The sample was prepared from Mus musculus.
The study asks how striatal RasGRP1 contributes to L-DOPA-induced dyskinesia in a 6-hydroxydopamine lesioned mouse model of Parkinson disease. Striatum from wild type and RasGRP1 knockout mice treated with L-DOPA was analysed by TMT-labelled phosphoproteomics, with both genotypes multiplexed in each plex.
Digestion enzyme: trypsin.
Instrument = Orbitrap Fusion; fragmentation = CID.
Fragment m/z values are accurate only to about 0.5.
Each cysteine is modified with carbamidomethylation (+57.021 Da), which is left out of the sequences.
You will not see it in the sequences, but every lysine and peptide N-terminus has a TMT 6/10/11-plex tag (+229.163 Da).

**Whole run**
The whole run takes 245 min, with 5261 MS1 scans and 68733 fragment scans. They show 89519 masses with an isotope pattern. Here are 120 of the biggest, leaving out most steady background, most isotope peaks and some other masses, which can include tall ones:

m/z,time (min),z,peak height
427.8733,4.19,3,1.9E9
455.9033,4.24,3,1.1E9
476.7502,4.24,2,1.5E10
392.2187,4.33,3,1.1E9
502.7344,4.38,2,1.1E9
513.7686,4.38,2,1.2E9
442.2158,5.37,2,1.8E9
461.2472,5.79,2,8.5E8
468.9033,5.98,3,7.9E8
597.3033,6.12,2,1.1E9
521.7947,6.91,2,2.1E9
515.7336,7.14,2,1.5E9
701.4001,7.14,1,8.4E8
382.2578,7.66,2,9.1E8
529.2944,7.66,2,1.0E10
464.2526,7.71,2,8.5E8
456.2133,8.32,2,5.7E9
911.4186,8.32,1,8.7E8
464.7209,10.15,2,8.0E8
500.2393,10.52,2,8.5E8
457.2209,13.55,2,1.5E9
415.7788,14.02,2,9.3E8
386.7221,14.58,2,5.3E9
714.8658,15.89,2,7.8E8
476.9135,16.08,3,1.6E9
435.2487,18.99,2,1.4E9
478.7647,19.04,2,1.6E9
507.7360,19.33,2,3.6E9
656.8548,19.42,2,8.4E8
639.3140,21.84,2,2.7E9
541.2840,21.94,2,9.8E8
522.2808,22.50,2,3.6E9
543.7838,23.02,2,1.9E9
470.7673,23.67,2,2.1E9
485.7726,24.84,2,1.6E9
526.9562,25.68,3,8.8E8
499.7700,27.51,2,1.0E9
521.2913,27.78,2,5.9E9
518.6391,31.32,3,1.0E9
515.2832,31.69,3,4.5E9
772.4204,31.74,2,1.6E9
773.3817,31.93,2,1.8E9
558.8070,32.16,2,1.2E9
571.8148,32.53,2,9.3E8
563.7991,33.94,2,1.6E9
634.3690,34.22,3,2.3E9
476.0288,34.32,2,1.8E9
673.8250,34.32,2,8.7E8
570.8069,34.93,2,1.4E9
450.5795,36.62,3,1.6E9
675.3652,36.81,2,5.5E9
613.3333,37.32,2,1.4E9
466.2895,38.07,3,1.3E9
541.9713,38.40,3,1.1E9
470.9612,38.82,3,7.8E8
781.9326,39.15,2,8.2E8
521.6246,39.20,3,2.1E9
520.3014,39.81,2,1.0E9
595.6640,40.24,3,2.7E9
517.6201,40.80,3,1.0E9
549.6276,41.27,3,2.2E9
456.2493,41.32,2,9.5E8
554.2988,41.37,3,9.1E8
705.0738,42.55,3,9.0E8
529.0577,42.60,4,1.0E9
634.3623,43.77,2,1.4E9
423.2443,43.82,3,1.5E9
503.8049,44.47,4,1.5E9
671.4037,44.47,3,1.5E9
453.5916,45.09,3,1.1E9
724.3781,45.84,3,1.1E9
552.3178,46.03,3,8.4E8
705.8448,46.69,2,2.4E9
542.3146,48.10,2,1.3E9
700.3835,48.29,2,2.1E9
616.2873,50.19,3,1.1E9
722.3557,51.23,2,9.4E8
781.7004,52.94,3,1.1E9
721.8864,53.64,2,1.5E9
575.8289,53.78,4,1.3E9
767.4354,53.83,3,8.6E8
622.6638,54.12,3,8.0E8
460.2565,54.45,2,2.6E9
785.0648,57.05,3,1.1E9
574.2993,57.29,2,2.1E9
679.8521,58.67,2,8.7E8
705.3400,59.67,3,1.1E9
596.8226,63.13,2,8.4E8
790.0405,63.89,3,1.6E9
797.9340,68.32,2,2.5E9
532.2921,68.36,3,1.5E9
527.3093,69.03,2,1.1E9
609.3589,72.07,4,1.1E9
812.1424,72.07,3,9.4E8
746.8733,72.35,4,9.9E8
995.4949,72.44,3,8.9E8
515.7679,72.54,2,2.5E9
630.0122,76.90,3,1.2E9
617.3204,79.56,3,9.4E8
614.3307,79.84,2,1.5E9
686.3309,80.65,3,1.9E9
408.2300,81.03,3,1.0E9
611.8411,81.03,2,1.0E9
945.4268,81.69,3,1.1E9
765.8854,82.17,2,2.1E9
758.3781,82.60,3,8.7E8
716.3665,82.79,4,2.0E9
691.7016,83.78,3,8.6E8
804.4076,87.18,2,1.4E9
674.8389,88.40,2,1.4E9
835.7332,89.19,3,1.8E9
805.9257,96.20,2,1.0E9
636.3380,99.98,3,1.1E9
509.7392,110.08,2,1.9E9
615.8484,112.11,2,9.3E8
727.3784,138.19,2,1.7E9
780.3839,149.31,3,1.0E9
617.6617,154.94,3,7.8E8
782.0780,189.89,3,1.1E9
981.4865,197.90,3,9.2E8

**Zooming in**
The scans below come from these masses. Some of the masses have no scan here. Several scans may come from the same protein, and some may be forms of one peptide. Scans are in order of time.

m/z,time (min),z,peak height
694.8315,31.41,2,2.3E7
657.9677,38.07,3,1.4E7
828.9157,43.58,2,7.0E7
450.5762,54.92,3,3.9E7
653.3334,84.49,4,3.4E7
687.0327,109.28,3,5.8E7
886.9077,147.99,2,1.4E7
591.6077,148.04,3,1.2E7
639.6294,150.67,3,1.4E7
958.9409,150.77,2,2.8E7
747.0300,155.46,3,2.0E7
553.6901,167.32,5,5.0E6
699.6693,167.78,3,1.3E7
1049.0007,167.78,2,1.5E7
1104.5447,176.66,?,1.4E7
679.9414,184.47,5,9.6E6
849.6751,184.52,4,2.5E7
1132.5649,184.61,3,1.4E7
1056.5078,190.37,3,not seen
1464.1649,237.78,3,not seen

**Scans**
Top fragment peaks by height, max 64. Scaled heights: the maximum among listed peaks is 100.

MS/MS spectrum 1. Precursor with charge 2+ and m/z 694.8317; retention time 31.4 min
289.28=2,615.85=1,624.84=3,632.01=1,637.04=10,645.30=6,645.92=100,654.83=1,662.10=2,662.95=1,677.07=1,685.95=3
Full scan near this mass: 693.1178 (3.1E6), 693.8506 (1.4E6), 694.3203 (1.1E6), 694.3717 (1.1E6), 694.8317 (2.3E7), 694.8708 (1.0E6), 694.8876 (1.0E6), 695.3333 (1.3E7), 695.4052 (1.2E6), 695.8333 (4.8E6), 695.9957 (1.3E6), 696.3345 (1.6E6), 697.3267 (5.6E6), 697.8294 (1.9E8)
Call: LRS(ph)SMSENR (prob. 0.20); or LRSS(ph)MSENR (prob. 0.20); or LRSSMS(ph)ENR (prob. 0.20)
The doubt is over which residue is modified.
From: IQ motif and SEC7 domain-containing protein 1 (Iqsec1, Q8R0S2), if the peptide is right
Peak identities, taking the likeliest candidate:
645.92,parent-H3PO4^2
685.95,parent-H2O^2

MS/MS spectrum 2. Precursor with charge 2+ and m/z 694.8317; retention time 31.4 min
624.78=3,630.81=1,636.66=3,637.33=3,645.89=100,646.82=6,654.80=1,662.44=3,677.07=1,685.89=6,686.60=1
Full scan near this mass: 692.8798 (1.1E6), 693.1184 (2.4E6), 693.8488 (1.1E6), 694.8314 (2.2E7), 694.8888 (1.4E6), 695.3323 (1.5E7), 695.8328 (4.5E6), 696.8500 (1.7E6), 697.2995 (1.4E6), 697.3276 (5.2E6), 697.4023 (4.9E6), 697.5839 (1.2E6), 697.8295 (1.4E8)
Call: LRS(ph)SMSENR (prob. 0.25); or LRSS(ph)MSENR (prob. 0.20); or LRSSMS(ph)ENR (prob. 0.15)
The doubt is over which residue is modified.
From: IQ motif and SEC7 domain-containing protein 1 (Iqsec1, Q8R0S2), if the peptide is right
Peak identities, taking the likeliest candidate:
645.89,parent-H3PO4^2
685.89,parent-H2O^2

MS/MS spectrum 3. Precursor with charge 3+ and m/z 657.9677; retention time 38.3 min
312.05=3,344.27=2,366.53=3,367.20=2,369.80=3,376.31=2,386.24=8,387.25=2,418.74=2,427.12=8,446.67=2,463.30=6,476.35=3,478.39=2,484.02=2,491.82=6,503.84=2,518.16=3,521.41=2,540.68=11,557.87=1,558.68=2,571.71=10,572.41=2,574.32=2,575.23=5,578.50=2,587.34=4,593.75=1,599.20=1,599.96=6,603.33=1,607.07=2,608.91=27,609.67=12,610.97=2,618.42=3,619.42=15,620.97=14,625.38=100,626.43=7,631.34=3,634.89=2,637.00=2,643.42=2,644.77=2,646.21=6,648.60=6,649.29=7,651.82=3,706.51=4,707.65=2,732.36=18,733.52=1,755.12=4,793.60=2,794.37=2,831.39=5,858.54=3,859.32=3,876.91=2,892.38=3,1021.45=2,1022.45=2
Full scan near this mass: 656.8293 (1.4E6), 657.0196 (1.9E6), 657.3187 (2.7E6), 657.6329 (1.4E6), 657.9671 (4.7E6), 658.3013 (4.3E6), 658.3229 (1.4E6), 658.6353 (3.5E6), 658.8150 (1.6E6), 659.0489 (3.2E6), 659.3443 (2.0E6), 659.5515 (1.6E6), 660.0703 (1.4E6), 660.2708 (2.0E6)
Call: RPAS(ph)DDECPGDSK (prob. 0.99)
From: E3 ubiquitin-protein ligase UHRF2 (Uhrf2, Q7TMI3)
Peak identities:
369.80,b5-H3PO4^2
386.24,b1
387.25,b1 M+1
427.12,b6-H3PO4^2
463.30,y2
476.35,b6^2
491.82,b7-H3PO4^2
540.68,b7^2
571.71,b8-H3PO4^2
620.97,b8^2
625.38,parent-H3PO4^3
706.51,b11-H3PO4^2
732.36,y5
733.52,y5 M+1
892.38,y6
1021.45,y7
1022.45,y7 M+1

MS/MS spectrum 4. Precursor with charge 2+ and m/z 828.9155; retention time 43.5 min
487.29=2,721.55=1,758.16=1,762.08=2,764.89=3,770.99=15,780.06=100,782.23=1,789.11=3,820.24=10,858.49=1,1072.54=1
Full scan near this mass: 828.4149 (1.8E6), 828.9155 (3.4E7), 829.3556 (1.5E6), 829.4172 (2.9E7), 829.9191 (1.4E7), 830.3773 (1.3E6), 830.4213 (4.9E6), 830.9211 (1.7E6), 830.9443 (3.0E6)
Call: TSS(ph)LTHSEEK (prob. 0.35); or TS(ph)SLTHSEEK (prob. 0.30); or T(ph)SSLTHSEEK (prob. 0.20)
The doubt is over which residue is modified.
From: Ran-binding protein 3 (Ranbp3, Q9CT10)
Peak identities, taking the likeliest candidate:
487.29,b3-H3PO4
721.55,y4
780.06,parent-H3PO4^2
820.24,parent-H2O^2

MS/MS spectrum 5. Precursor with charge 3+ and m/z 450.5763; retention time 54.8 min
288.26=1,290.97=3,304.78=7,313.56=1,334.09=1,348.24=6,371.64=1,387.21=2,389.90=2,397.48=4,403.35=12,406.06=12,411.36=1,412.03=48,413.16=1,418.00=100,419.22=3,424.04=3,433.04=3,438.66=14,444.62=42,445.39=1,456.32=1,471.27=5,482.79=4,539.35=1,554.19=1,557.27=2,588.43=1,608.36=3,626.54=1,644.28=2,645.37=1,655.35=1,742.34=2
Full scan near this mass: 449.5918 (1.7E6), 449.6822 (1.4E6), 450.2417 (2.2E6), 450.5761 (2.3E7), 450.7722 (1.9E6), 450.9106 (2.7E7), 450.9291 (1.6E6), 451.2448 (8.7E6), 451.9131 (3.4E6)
Call: LQHSTS(ph)VLR (prob. 0.55); or LQHST(ph)SVLR (prob. 0.40)
The doubt is over which residue is modified.
From: IQ motif and SEC7 domain-containing protein 1 (Iqsec1, Q8R0S2)
Peak identities, taking the likeliest candidate:
304.78,b3^2
348.24,b4^2
389.90,b5-H2O^2
418.00,parent-H3PO4^3
444.62,parent-H2O^3
456.32,y4-H3PO4
471.27,b2
482.79,b7-H3PO4^2
557.27,y5-H3PO4
608.36,b3
655.35,y5

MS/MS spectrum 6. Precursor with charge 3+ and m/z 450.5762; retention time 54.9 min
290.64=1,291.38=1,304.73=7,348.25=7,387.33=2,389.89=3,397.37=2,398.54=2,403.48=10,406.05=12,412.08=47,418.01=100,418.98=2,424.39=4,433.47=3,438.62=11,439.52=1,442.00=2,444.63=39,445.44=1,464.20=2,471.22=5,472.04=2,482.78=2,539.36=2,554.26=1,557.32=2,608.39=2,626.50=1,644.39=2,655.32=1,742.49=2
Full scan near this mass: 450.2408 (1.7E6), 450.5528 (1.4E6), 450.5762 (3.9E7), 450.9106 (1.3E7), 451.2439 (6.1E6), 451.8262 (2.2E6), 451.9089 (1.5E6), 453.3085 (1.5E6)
Call: LQHSTS(ph)VLR (prob. 0.80); or LQHST(ph)SVLR (prob. 0.20)
The doubt is over which residue is modified.
From: IQ motif and SEC7 domain-containing protein 1 (Iqsec1, Q8R0S2)
Peak identities, taking the likeliest candidate:
304.73,b3^2
348.25,b4^2
387.33,y3
389.89,b5-H2O^2
418.01,parent-H3PO4^3
433.47,b6-H3PO4^2
444.63,parent-H2O^3
471.22,b2
472.04,b2 M+1
557.32,y5-H3PO4
608.39,b3
644.39,y6-H3PO4
742.49,y6

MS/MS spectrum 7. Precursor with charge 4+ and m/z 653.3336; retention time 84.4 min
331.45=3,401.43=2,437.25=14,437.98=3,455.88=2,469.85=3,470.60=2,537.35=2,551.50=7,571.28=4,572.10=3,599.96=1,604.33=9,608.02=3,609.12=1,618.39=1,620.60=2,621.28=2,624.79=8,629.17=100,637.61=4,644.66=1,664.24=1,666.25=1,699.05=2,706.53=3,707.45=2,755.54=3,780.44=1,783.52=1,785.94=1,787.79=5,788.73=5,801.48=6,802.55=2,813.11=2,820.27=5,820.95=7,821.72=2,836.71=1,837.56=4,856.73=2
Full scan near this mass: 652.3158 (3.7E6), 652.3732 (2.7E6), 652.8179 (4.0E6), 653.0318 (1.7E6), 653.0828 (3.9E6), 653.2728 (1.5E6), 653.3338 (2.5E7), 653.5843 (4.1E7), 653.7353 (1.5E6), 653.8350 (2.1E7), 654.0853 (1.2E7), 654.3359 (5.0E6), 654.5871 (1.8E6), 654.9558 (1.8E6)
Call: FSVTHHYLVQES(ph)PDKER (prob. 0.99)
From: Rab3 GTPase-activating protein catalytic subunit (Rab3gap1, Q80UJ7)
Peak identities:
437.25,y5^2
469.85,b6^2
604.33,y12^3
608.02,b8^2
629.17,parent-H3PO4^4
706.53,y10-H3PO4^2
755.54,y10^2
801.48,b5
802.55,b5 M+1

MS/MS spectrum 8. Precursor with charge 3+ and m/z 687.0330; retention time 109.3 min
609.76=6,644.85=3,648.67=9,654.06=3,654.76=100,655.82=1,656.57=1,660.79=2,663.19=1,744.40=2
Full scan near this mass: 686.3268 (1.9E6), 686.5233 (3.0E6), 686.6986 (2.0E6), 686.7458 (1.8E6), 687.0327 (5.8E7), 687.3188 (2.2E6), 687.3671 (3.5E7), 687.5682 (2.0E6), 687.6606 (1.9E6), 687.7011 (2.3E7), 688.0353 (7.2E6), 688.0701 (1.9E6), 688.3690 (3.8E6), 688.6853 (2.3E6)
Call: SALSSS(ph)LRDLSEAGK (prob. 0.15); or SALS(ph)SSLRDLSEAGK (prob. 0.15); or SALSSSLRDLS(ph)EAGK (prob. 0.10); or SALSS(ph)SLRDLSEAGK (prob. 0.10)
The doubt is over which residue is modified.
From: IQ motif and SEC7 domain-containing protein 1 (Iqsec1, Q8R0S2), if the peptide is right
Peak identities, taking the likeliest candidate:
609.76,y9^2
654.76,parent-H3PO4^3

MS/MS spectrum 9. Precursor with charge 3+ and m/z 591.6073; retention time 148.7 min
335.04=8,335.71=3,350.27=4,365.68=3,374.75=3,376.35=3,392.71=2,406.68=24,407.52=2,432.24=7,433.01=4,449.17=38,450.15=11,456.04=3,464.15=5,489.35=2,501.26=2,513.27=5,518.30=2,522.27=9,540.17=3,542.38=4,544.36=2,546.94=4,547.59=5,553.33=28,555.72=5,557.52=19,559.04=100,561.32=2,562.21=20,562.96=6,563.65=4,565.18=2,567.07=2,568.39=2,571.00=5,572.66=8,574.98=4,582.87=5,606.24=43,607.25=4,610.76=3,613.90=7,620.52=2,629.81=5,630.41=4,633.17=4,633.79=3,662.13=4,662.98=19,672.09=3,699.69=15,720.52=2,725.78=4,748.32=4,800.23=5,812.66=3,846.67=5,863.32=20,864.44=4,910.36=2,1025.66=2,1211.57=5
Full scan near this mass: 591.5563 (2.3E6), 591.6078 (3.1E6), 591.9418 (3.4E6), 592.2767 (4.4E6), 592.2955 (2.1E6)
Call: SLAES(ph)IDDALNCR (prob. 0.98)
From: IQ motif and SEC7 domain-containing protein 1 (Iqsec1, Q8R0S2)
Peak identities:
335.04,y2
374.75,y6^2
406.68,b6-H3PO4^2
449.17,y3
450.15,y3 M+1
501.26,b3
522.27,b8-H3PO4^2
557.52,b9-H3PO4^2
559.04,parent-H3PO4^3
562.21,y4
606.24,b9^2
613.90,b10-H3PO4^2
630.41,b4
633.17,y5
662.98,b10^2
748.32,y6
863.32,y7
864.44,y7 M+1
910.36,b6
1211.57,b9

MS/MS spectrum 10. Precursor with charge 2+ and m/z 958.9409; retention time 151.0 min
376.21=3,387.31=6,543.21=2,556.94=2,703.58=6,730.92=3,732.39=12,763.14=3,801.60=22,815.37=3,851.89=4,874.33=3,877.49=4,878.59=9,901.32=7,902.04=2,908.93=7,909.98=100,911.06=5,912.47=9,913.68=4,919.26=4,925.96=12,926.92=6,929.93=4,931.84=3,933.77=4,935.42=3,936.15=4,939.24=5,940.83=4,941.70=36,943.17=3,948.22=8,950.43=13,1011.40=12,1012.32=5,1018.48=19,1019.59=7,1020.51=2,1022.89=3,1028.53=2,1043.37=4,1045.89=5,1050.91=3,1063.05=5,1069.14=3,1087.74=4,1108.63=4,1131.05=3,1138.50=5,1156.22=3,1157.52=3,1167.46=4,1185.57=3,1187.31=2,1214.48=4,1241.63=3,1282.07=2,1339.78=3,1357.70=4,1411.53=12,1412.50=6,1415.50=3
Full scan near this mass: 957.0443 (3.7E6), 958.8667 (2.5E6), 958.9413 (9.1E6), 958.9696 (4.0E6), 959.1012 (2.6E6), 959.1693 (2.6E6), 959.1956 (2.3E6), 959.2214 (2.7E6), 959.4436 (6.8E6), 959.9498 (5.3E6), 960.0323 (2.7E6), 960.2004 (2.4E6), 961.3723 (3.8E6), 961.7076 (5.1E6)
Call: NSWDS(ph)PAFSNDVIR (prob. 0.90)
From: IQ motif and SEC7 domain-containing protein 1 (Iqsec1, Q8R0S2)
Peak identities:
387.31,y3
703.58,y6
732.39,b4
801.60,b5-H3PO4
909.98,parent-H3PO4^2
1018.48,y9
1019.59,y9 M+1
1087.74,y10-H3PO4
1167.46,y10-H2O
1185.57,y10
1214.48,b8
1415.50,b10

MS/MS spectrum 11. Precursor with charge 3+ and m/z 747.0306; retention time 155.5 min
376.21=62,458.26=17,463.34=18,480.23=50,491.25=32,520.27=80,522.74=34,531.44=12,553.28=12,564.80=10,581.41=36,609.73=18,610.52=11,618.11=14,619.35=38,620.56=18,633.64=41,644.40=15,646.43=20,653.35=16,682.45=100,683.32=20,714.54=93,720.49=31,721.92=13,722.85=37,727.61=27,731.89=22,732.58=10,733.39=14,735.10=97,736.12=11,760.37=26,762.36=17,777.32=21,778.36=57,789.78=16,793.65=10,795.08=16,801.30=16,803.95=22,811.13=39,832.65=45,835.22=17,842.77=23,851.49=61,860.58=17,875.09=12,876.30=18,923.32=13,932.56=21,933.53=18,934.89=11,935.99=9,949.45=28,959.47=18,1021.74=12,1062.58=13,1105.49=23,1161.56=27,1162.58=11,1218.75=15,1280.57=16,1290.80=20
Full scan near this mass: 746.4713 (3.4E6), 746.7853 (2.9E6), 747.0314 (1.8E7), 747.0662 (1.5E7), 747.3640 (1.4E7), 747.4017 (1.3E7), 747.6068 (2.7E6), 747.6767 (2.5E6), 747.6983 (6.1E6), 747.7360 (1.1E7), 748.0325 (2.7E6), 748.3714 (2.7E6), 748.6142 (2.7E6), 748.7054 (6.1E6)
Call: SLSESY(ph)ELSSDLQDK (prob. 0.85); or SLSES(ph)YELSSDLQDK (prob. 0.10)
The doubt is over which residue is modified.
From: IQ motif and SEC7 domain-containing protein 1 (Iqsec1, Q8R0S2)
Peak identities, taking the likeliest candidate:
376.21,y1
491.25,y2
553.28,b7^2
609.73,b8^2
619.35,y3
644.40,b9-H2O^2
646.43,b4
653.35,b9^2
732.58,y4
733.39,b5
811.13,b12^2
875.09,b13^2
932.56,b14^2
1105.49,b7

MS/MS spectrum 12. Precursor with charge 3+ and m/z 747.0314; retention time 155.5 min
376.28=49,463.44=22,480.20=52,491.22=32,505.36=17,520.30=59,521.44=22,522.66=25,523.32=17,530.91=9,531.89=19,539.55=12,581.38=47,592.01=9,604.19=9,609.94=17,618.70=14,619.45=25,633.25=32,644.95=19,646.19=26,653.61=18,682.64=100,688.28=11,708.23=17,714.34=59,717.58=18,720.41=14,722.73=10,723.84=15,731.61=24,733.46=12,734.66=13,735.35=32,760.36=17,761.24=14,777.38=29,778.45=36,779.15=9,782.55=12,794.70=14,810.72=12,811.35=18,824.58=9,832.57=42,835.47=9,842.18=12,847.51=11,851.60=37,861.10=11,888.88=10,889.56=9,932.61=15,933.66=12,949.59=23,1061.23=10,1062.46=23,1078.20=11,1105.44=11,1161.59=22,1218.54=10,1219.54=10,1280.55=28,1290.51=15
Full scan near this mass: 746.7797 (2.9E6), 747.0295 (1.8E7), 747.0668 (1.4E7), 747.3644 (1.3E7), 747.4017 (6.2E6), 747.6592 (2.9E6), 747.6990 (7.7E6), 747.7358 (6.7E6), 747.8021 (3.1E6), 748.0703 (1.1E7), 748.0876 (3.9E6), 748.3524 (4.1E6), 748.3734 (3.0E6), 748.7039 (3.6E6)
Same precursor as scan 11 and at about the same time. The peaks in common include that scan's b5, b7, b8^2, b9^2, b14^2, y1, y2 and y3.
Call: SLSESY(ph)ELSSDLQDK (prob. 0.65); or SLSES(ph)YELSSDLQDK (prob. 0.15)
The doubt is over which residue is modified.
From: IQ motif and SEC7 domain-containing protein 1 (Iqsec1, Q8R0S2), if the peptide is right
Peak identities, taking the likeliest candidate:
376.28,y1
491.22,y2
609.94,b8^2
619.45,y3
646.19,b4
653.61,b9^2
733.46,b5
847.51,y5
932.61,b14^2
1105.44,b7
1218.54,b8

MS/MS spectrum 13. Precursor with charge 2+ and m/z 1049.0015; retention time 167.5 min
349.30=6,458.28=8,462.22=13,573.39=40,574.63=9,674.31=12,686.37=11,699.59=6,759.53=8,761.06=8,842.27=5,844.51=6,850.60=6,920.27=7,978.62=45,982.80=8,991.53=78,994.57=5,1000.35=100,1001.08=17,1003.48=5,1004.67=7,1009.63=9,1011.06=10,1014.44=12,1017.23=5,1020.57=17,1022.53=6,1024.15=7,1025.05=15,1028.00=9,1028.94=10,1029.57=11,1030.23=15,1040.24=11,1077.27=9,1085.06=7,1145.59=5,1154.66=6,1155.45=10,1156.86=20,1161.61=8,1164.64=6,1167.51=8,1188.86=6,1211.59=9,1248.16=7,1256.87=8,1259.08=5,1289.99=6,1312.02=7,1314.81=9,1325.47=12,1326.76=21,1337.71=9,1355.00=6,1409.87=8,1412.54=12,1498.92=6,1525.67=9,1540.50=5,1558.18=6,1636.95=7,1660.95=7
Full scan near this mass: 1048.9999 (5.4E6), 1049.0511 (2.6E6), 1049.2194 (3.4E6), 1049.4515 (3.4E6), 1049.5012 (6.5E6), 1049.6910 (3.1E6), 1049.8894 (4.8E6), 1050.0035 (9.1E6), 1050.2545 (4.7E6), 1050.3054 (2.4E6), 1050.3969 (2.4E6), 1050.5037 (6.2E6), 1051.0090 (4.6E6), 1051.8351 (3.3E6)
Call: IDDIPGLSDTS(ph)PDLSSR (prob. 0.85); or IDDIPGLSDT(ph)SPDLSSR (prob. 0.10)
The doubt is over which residue is modified.
From: Solute carrier family 12 member 6 (Slc12a6, Q924N4)
Peak identities, taking the likeliest candidate:
349.30,y3
458.28,b2
462.22,y4
573.39,b3
674.31,y6
686.37,b4
844.51,y8-H3PO4
1000.35,parent-H3PO4^2
1022.53,b8-H2O
1040.24,parent-H2O^2
1155.45,b9
1314.81,y12
1325.47,b11-H3PO4

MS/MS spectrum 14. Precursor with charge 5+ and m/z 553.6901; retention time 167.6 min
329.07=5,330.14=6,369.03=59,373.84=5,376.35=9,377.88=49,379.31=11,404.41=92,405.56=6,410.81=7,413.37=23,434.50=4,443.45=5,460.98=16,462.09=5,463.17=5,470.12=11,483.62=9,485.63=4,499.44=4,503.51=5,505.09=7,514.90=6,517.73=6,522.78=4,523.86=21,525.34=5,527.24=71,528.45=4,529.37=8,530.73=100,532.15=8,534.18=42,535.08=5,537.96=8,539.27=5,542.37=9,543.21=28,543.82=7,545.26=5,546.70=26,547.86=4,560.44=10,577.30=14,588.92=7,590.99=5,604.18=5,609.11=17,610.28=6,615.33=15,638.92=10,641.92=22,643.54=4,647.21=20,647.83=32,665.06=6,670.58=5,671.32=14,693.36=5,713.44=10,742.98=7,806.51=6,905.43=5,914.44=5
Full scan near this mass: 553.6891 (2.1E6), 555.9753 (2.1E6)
Call: AAS(ph)PPSYTLDLGESQLAPPPSK (prob. 0.60); or AASPPSY(ph)TLDLGESQLAPPPSK (prob. 0.25); or AASPPS(ph)YTLDLGESQLAPPPSK (prob. 0.10)
The doubt is over which residue is modified.
From: Striatin-interacting proteins 2 (Strip2, Q8C9H6)
Peak identities, taking the likeliest candidate:
376.35,y1
377.88,y5^2
413.37,y6^2
534.18,parent-H3PO4^5
539.27,b3
542.37,y3-H2O
560.44,y3
641.92,y10^2
670.58,y11^2
713.44,b11^2

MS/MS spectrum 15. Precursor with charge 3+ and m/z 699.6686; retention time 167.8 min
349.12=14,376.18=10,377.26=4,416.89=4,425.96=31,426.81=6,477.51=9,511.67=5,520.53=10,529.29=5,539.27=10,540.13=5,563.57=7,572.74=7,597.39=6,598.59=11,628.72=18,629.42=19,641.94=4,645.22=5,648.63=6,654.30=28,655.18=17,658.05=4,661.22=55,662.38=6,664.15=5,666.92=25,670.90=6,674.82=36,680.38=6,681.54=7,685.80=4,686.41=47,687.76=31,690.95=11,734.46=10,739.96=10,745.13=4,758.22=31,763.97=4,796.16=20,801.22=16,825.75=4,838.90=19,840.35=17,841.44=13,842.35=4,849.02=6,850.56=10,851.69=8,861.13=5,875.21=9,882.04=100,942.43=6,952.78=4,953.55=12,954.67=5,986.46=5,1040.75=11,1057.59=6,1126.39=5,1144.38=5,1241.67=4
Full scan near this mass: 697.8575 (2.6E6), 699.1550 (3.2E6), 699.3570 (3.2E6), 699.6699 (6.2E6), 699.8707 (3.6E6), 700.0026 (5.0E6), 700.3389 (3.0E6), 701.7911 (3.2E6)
Call: IDDIPGLSDTS(ph)PDLSSR (prob. 0.95)
From: Solute carrier family 12 member 6 (Slc12a6, Q924N4)
Peak identities:
349.12,y3
477.51,b7^2
529.29,y9^2
572.74,y10^2
628.72,b10^2
629.42,y11^2
686.41,b4
840.35,b6
875.21,b14^2
942.43,y8
953.55,b7
954.67,b7 M+1
1040.75,b8
1057.59,y9
1144.38,y10

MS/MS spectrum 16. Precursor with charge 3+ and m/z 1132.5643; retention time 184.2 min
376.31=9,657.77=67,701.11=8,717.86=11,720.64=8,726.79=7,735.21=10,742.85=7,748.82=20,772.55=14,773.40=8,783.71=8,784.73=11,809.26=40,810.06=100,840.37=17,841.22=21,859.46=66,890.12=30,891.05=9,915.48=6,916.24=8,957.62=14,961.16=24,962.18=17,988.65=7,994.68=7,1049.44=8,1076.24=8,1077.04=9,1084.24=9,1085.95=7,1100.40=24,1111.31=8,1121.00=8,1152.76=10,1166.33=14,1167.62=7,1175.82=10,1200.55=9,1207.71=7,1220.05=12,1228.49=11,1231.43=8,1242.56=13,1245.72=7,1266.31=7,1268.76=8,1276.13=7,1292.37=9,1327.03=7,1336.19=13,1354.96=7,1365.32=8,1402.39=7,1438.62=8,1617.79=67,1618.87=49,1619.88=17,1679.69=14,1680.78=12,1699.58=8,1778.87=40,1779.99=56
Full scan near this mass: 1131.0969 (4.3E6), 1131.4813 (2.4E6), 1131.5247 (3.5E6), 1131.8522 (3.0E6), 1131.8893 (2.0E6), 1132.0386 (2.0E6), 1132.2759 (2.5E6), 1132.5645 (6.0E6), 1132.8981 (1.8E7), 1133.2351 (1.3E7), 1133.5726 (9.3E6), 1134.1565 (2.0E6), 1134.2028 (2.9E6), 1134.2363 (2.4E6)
Call: QVS(ph)VTNDGSQLGALVPSECGDLSDPALK (prob. 0.40); or QVSVTNDGS(ph)QLGALVPSECGDLSDPALK (prob. 0.30); or QVSVT(ph)NDGSQLGALVPSECGDLSDPALK (prob. 0.20)
The doubt is over which residue is modified.
From: IQ motif and SEC7 domain-containing protein 1 (Iqsec1, Q8R0S2)
Peak identities, taking the likeliest candidate:
376.31,y1
657.77,y4
772.55,y5
773.40,y5 M+1
809.26,y13^2
840.37,b14^2 or b6-H3PO4
841.22,b15-H3PO4^2
859.46,y6
890.12,b15^2
915.48,y15^2
1220.05,b22-H3PO4^2
1438.62,b11
1617.79,y13
1618.87,y13 M+1
1679.69,b14
1680.78,b14 M+1
1778.87,b15

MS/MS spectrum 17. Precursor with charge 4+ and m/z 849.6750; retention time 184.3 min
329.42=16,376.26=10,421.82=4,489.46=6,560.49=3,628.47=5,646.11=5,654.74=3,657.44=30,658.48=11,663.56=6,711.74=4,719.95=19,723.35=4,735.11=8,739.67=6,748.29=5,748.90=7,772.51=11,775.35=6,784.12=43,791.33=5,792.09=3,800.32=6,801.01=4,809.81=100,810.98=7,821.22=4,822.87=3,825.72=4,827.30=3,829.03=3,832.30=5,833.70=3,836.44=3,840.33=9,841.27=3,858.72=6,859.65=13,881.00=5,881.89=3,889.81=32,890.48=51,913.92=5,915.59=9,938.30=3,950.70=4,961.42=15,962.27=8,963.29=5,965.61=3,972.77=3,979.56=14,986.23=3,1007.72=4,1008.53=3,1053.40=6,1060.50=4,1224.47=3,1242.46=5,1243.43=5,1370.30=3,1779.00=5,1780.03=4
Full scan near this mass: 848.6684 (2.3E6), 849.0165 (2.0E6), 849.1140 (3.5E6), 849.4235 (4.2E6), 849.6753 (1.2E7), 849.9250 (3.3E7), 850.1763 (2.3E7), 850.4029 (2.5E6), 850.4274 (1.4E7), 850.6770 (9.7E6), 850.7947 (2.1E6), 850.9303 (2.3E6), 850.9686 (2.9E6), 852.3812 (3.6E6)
Call: QVS(ph)VTNDGSQLGALVPSECGDLSDPALK (prob. 0.75); or QVSVTNDGS(ph)QLGALVPSECGDLSDPALK (prob. 0.10); or QVSVT(ph)NDGSQLGALVPSECGDLSDPALK (prob. 0.10)
The doubt is over which residue is modified.
From: IQ motif and SEC7 domain-containing protein 1 (Iqsec1, Q8R0S2)
Peak identities, taking the likeliest candidate:
329.42,y4^2
376.26,y1
489.46,y2
560.49,y3
657.44,y4
658.48,y4 M+1
719.95,b11^2
723.35,b4
772.51,y5
784.12,b13^2
809.81,y13^2
840.33,b14^2 or b6-H3PO4
859.65,y6
881.00,b15-H2O^2
889.81,b15^2 or b16-H3PO4^2
915.59,y15^2
979.56,y17^2
1053.40,b7
1779.00,b15
1780.03,b15 M+1

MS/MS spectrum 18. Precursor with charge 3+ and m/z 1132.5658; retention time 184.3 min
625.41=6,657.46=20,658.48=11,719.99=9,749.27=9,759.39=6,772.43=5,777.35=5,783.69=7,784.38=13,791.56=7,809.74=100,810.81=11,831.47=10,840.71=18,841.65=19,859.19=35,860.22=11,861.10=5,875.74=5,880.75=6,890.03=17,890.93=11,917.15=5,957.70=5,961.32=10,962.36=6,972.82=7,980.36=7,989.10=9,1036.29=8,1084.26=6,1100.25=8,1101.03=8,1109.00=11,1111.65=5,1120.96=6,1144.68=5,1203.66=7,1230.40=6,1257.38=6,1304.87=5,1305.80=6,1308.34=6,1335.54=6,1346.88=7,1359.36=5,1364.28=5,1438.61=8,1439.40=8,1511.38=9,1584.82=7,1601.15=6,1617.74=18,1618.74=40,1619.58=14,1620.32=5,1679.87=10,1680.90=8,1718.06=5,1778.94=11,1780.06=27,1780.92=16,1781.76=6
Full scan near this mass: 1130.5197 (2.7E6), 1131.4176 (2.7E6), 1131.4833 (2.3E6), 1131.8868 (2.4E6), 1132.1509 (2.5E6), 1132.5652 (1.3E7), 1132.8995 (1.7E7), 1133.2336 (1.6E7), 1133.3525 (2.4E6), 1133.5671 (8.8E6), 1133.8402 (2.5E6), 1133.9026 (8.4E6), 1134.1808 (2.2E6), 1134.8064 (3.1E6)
Call: QVS(ph)VTNDGSQLGALVPSECGDLSDPALK (prob. 0.45); or QVSVT(ph)NDGSQLGALVPSECGDLSDPALK (prob. 0.25); or QVSVTNDGS(ph)QLGALVPSECGDLSDPALK (prob. 0.20)
The doubt is over which residue is modified.
From: IQ motif and SEC7 domain-containing protein 1 (Iqsec1, Q8R0S2)
Peak identities, taking the likeliest candidate:
625.41,b4-H3PO4
657.46,y4
658.48,y4 M+1
719.99,b11^2
772.43,y5
791.56,b14-H3PO4^2
809.74,y13^2
831.47,b14-H2O^2
840.71,b14^2
859.19,y14^2
1036.29,y18^2
1144.68,y9
1203.66,b21-H2O^2
1438.61,b11
1617.74,y13
1679.87,b14
1778.94,b15

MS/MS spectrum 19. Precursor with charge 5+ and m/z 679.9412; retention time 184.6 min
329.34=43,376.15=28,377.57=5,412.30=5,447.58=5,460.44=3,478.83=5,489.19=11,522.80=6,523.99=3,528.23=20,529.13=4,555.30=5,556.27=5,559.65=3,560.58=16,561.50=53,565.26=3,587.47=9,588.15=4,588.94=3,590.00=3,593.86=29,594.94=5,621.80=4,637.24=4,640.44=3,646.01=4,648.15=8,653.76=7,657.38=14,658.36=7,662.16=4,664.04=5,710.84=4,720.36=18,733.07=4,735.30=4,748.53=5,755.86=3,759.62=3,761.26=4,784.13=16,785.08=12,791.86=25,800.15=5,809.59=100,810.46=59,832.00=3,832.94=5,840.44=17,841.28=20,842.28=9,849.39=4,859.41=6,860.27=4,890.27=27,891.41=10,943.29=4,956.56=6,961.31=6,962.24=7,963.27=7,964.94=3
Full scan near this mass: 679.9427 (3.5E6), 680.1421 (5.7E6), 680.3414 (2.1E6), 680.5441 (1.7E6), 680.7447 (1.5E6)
Call: QVSVTNDGS(ph)QLGALVPSECGDLSDPALK (prob. 0.55); or QVS(ph)VTNDGSQLGALVPSECGDLSDPALK (prob. 0.20); or QVSVT(ph)NDGSQLGALVPSECGDLSDPALK (prob. 0.10)
The doubt is over which residue is modified.
From: IQ motif and SEC7 domain-containing protein 1 (Iqsec1, Q8R0S2)
Peak identities, taking the likeliest candidate:
329.34,y4^2
376.15,y1
489.19,y2
657.38,y4
658.36,y4 M+1
791.86,b14-H3PO4^2
809.59,y13^2
840.44,b14^2 or b6-H2O
859.41,y6
860.27,y6 M+1
890.27,b15^2

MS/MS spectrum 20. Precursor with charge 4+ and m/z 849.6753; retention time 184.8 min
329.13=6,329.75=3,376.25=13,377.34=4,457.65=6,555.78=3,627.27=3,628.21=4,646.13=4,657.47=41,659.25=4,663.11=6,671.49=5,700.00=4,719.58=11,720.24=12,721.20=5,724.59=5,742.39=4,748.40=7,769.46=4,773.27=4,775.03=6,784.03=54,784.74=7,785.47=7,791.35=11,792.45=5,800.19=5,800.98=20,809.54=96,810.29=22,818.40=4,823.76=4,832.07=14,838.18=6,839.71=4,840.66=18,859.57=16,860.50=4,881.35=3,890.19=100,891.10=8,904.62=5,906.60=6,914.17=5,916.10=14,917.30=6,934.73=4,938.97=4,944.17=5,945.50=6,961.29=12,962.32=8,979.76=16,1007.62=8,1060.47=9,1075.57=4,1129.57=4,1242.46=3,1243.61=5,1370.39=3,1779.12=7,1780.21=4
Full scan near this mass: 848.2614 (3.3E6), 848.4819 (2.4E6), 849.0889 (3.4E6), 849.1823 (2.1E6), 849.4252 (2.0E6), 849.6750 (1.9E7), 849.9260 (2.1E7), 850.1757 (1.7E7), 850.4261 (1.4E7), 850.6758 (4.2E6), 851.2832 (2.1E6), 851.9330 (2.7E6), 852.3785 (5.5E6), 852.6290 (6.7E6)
Call: QVS(ph)VTNDGSQLGALVPSECGDLSDPALK (prob. 0.45); or QVSVT(ph)NDGSQLGALVPSECGDLSDPALK (prob. 0.25); or QVSVTNDGS(ph)QLGALVPSECGDLSDPALK (prob. 0.15)
The doubt is over which residue is modified.
From: IQ motif and SEC7 domain-containing protein 1 (Iqsec1, Q8R0S2)
Peak identities, taking the likeliest candidate:
376.25,y1
377.34,y1 M+1
657.47,y4
720.24,b11^2
784.03,b13^2
791.35,b14-H3PO4^2
809.54,y13^2
840.66,b14^2
859.57,y6
860.50,y6 M+1
890.19,b15^2
906.60,y15-H2O^2
979.76,y17^2
1779.12,b15
1780.21,b15 M+1

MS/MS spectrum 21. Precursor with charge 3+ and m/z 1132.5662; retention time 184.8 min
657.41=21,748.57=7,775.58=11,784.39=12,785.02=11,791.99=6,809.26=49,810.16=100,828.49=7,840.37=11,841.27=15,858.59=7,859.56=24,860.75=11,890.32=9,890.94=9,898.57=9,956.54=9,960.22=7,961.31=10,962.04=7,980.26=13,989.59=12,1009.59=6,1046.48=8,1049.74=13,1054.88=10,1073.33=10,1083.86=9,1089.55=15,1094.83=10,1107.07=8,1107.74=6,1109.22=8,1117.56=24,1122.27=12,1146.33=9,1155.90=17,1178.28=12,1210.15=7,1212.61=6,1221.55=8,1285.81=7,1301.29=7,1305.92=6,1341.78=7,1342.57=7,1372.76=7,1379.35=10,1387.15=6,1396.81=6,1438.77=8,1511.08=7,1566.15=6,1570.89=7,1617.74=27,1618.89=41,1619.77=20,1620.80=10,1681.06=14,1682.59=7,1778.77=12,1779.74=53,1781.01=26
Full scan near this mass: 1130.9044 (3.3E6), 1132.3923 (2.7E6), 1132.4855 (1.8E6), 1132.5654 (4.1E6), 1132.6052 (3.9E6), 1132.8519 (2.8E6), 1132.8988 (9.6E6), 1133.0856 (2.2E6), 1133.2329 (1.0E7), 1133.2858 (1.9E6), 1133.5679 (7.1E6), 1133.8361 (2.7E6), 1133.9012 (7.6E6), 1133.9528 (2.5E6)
Call: QVSVTNDGS(ph)QLGALVPSECGDLSDPALK (prob. 0.45); or QVS(ph)VTNDGSQLGALVPSECGDLSDPALK (prob. 0.10); or QVSVT(ph)NDGSQLGALVPSECGDLSDPALK (prob. 0.05)
The doubt is over which residue is modified.
From: IQ motif and SEC7 domain-containing protein 1 (Iqsec1, Q8R0S2), if the peptide is right
Peak identities, taking the likeliest candidate:
657.41,y4
809.26,y13^2
840.37,b14^2 or b6-H2O
858.59,b6
859.56,y6
860.75,y6 M+1
890.32,b15^2
956.54,b7-NH3
1046.48,b18^2
1117.56,b19-H2O^2
1438.77,b11
1617.74,y13
1778.77,b15

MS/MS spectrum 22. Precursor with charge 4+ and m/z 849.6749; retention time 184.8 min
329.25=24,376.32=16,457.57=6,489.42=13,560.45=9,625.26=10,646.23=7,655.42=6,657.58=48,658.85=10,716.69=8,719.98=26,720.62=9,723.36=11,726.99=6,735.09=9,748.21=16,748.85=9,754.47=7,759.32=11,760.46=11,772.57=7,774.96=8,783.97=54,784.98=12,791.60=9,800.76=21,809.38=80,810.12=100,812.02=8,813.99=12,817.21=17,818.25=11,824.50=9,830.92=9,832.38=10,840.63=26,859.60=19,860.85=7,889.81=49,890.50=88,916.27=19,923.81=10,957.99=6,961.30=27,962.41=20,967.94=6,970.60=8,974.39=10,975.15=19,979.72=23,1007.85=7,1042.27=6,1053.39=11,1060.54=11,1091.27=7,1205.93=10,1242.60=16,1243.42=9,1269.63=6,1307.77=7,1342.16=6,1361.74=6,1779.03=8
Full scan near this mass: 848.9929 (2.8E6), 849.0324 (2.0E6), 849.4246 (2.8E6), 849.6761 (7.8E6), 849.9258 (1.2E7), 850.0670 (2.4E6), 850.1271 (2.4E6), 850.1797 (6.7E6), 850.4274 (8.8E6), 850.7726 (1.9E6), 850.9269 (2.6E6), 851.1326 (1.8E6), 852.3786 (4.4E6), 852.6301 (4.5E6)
Call: QVS(ph)VTNDGSQLGALVPSECGDLSDPALK (prob. 0.85); or QVSVT(ph)NDGSQLGALVPSECGDLSDPALK (prob. 0.10); or QVSVTNDGS(ph)QLGALVPSECGDLSDPALK (prob. 0.05)
The doubt is over which residue is modified.
From: IQ motif and SEC7 domain-containing protein 1 (Iqsec1, Q8R0S2)
Peak identities, taking the likeliest candidate:
329.25,y4^2
376.32,y1
457.57,b2
489.42,y2
560.45,y3
657.58,y4
719.98,b11^2
723.36,b4
754.47,y5-H2O
772.57,y5
783.97,b13^2
791.60,b14-H3PO4^2
809.38,y13^2
824.50,b5
840.63,b14^2 or b6-H3PO4
859.60,y6
889.81,b16-H3PO4^2 or b15^2
970.60,y17-H2O^2
979.72,y17^2
1053.39,b7
1091.27,y19-H2O^2
1307.77,b10-H2O
1779.03,b15

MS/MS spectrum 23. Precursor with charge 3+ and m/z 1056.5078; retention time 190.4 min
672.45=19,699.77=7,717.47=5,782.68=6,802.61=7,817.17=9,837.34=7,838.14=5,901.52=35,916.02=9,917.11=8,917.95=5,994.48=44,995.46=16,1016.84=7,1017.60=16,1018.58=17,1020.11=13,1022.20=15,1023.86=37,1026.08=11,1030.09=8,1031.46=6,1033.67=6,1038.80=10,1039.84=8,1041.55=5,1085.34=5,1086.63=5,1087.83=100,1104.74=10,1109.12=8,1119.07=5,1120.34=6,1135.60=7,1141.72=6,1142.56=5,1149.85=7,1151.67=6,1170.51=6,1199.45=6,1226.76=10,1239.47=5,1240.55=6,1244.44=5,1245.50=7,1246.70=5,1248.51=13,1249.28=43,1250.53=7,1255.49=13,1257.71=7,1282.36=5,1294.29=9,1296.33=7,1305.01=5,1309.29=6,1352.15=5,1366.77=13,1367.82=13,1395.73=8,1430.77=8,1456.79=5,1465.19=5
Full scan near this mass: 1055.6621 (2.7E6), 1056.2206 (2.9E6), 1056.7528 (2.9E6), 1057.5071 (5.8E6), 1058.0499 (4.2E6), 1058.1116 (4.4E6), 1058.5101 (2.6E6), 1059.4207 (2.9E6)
Call: RSSAGSLES(ph)NVEFQPFQPPQPPVLCS (prob. 0.75); or RSSAGS(ph)LESNVEFQPFQPPQPPVLCS (prob. 0.10)
The doubt is over which residue is modified.
From: IQ motif and SEC7 domain-containing protein 1 (Iqsec1, Q8R0S2)
Peak identities, taking the likeliest candidate:
672.45,y6
901.52,b14^2
994.48,y9
995.46,y9 M+1
1017.60,b8
1038.80,b17-H3PO4^2
1086.63,b9-H3PO4
1087.83,b17^2
1104.74,y10-H2O
1135.60,b19-H3PO4^2
1248.51,b21-H3PO4^2 or b20^2
1366.77,y12
1367.82,y12 M+1

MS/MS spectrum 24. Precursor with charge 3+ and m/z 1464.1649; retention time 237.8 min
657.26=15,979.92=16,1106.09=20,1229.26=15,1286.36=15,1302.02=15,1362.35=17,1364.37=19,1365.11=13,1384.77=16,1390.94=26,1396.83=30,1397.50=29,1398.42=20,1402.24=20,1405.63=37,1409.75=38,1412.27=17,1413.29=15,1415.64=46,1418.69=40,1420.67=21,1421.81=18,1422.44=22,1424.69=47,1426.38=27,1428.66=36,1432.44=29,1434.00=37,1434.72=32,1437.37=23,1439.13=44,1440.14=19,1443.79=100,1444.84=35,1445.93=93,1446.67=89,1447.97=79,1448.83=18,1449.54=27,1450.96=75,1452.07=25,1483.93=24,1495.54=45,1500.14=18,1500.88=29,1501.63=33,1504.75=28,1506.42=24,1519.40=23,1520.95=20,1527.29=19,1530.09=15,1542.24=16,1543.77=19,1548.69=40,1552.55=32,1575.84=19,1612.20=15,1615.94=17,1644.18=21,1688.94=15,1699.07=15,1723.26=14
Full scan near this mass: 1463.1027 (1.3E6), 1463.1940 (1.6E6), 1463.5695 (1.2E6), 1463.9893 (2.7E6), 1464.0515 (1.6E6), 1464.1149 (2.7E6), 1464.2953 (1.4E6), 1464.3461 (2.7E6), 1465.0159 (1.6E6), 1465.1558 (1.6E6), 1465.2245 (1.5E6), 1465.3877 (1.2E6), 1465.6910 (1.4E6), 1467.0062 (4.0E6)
Call: no peptide assigned

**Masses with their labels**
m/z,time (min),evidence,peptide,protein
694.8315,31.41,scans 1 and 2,LRS(ph)SMSENR (only a guess),"Iqsec1, if the peptide is right"
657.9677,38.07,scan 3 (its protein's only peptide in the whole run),RPAS(ph)DDECPGDSK,Uhrf2 (rests on one peptide)
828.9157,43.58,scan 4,TSS(ph)LTHSEEK (site uncertain),Ranbp3
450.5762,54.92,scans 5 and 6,LQHSTS(ph)VLR (site uncertain),Iqsec1
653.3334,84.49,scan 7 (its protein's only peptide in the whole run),FSVTHHYLVQES(ph)PDKER,Rab3gap1 (rests on one peptide)
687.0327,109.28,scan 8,SALSSS(ph)LRDLSEAGK (only a guess),"Iqsec1, if the peptide is right"
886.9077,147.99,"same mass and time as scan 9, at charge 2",SLAES(ph)IDDALNCR,Iqsec1
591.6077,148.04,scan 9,SLAES(ph)IDDALNCR,Iqsec1
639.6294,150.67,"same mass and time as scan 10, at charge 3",NSWDS(ph)PAFSNDVIR,Iqsec1
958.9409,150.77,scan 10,NSWDS(ph)PAFSNDVIR,Iqsec1
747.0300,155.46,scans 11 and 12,SLSESY(ph)ELSSDLQDK (site uncertain),Iqsec1
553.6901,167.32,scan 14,AAS(ph)PPSYTLDLGESQLAPPPSK (site uncertain),Strip2
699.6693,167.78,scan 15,IDDIPGLSDTS(ph)PDLSSR,Slc12a6
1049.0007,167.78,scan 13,IDDIPGLSDTS(ph)PDLSSR (site uncertain),Slc12a6
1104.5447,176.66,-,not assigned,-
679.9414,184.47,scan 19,QVSVTNDGS(ph)QLGALVPSECGDLSDPALK (site uncertain),Iqsec1
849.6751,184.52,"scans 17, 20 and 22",QVS(ph)VTNDGSQLGALVPSECGDLSDPALK (site uncertain),Iqsec1
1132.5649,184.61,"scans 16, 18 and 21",QVS(ph)VTNDGSQLGALVPSECGDLSDPALK (site uncertain),Iqsec1
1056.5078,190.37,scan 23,RSSAGSLES(ph)NVEFQPFQPPQPPVLCS (site uncertain),Iqsec1
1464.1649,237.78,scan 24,not assigned,-

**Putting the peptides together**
- Scans 5, 6, 9, 10, 11, 16, 17, 18, 19, 20, 22 and 23: 6 peptides of IQ motif and SEC7 domain-containing protein 1 (Iqsec1, Q8R0S2). These scans cover residues 83-91, 104-118, 195-222, 247-259, 509-522 and 936-961 of its 961 residues. Scans 1, 2, 8, 12 and 21 may belong here too.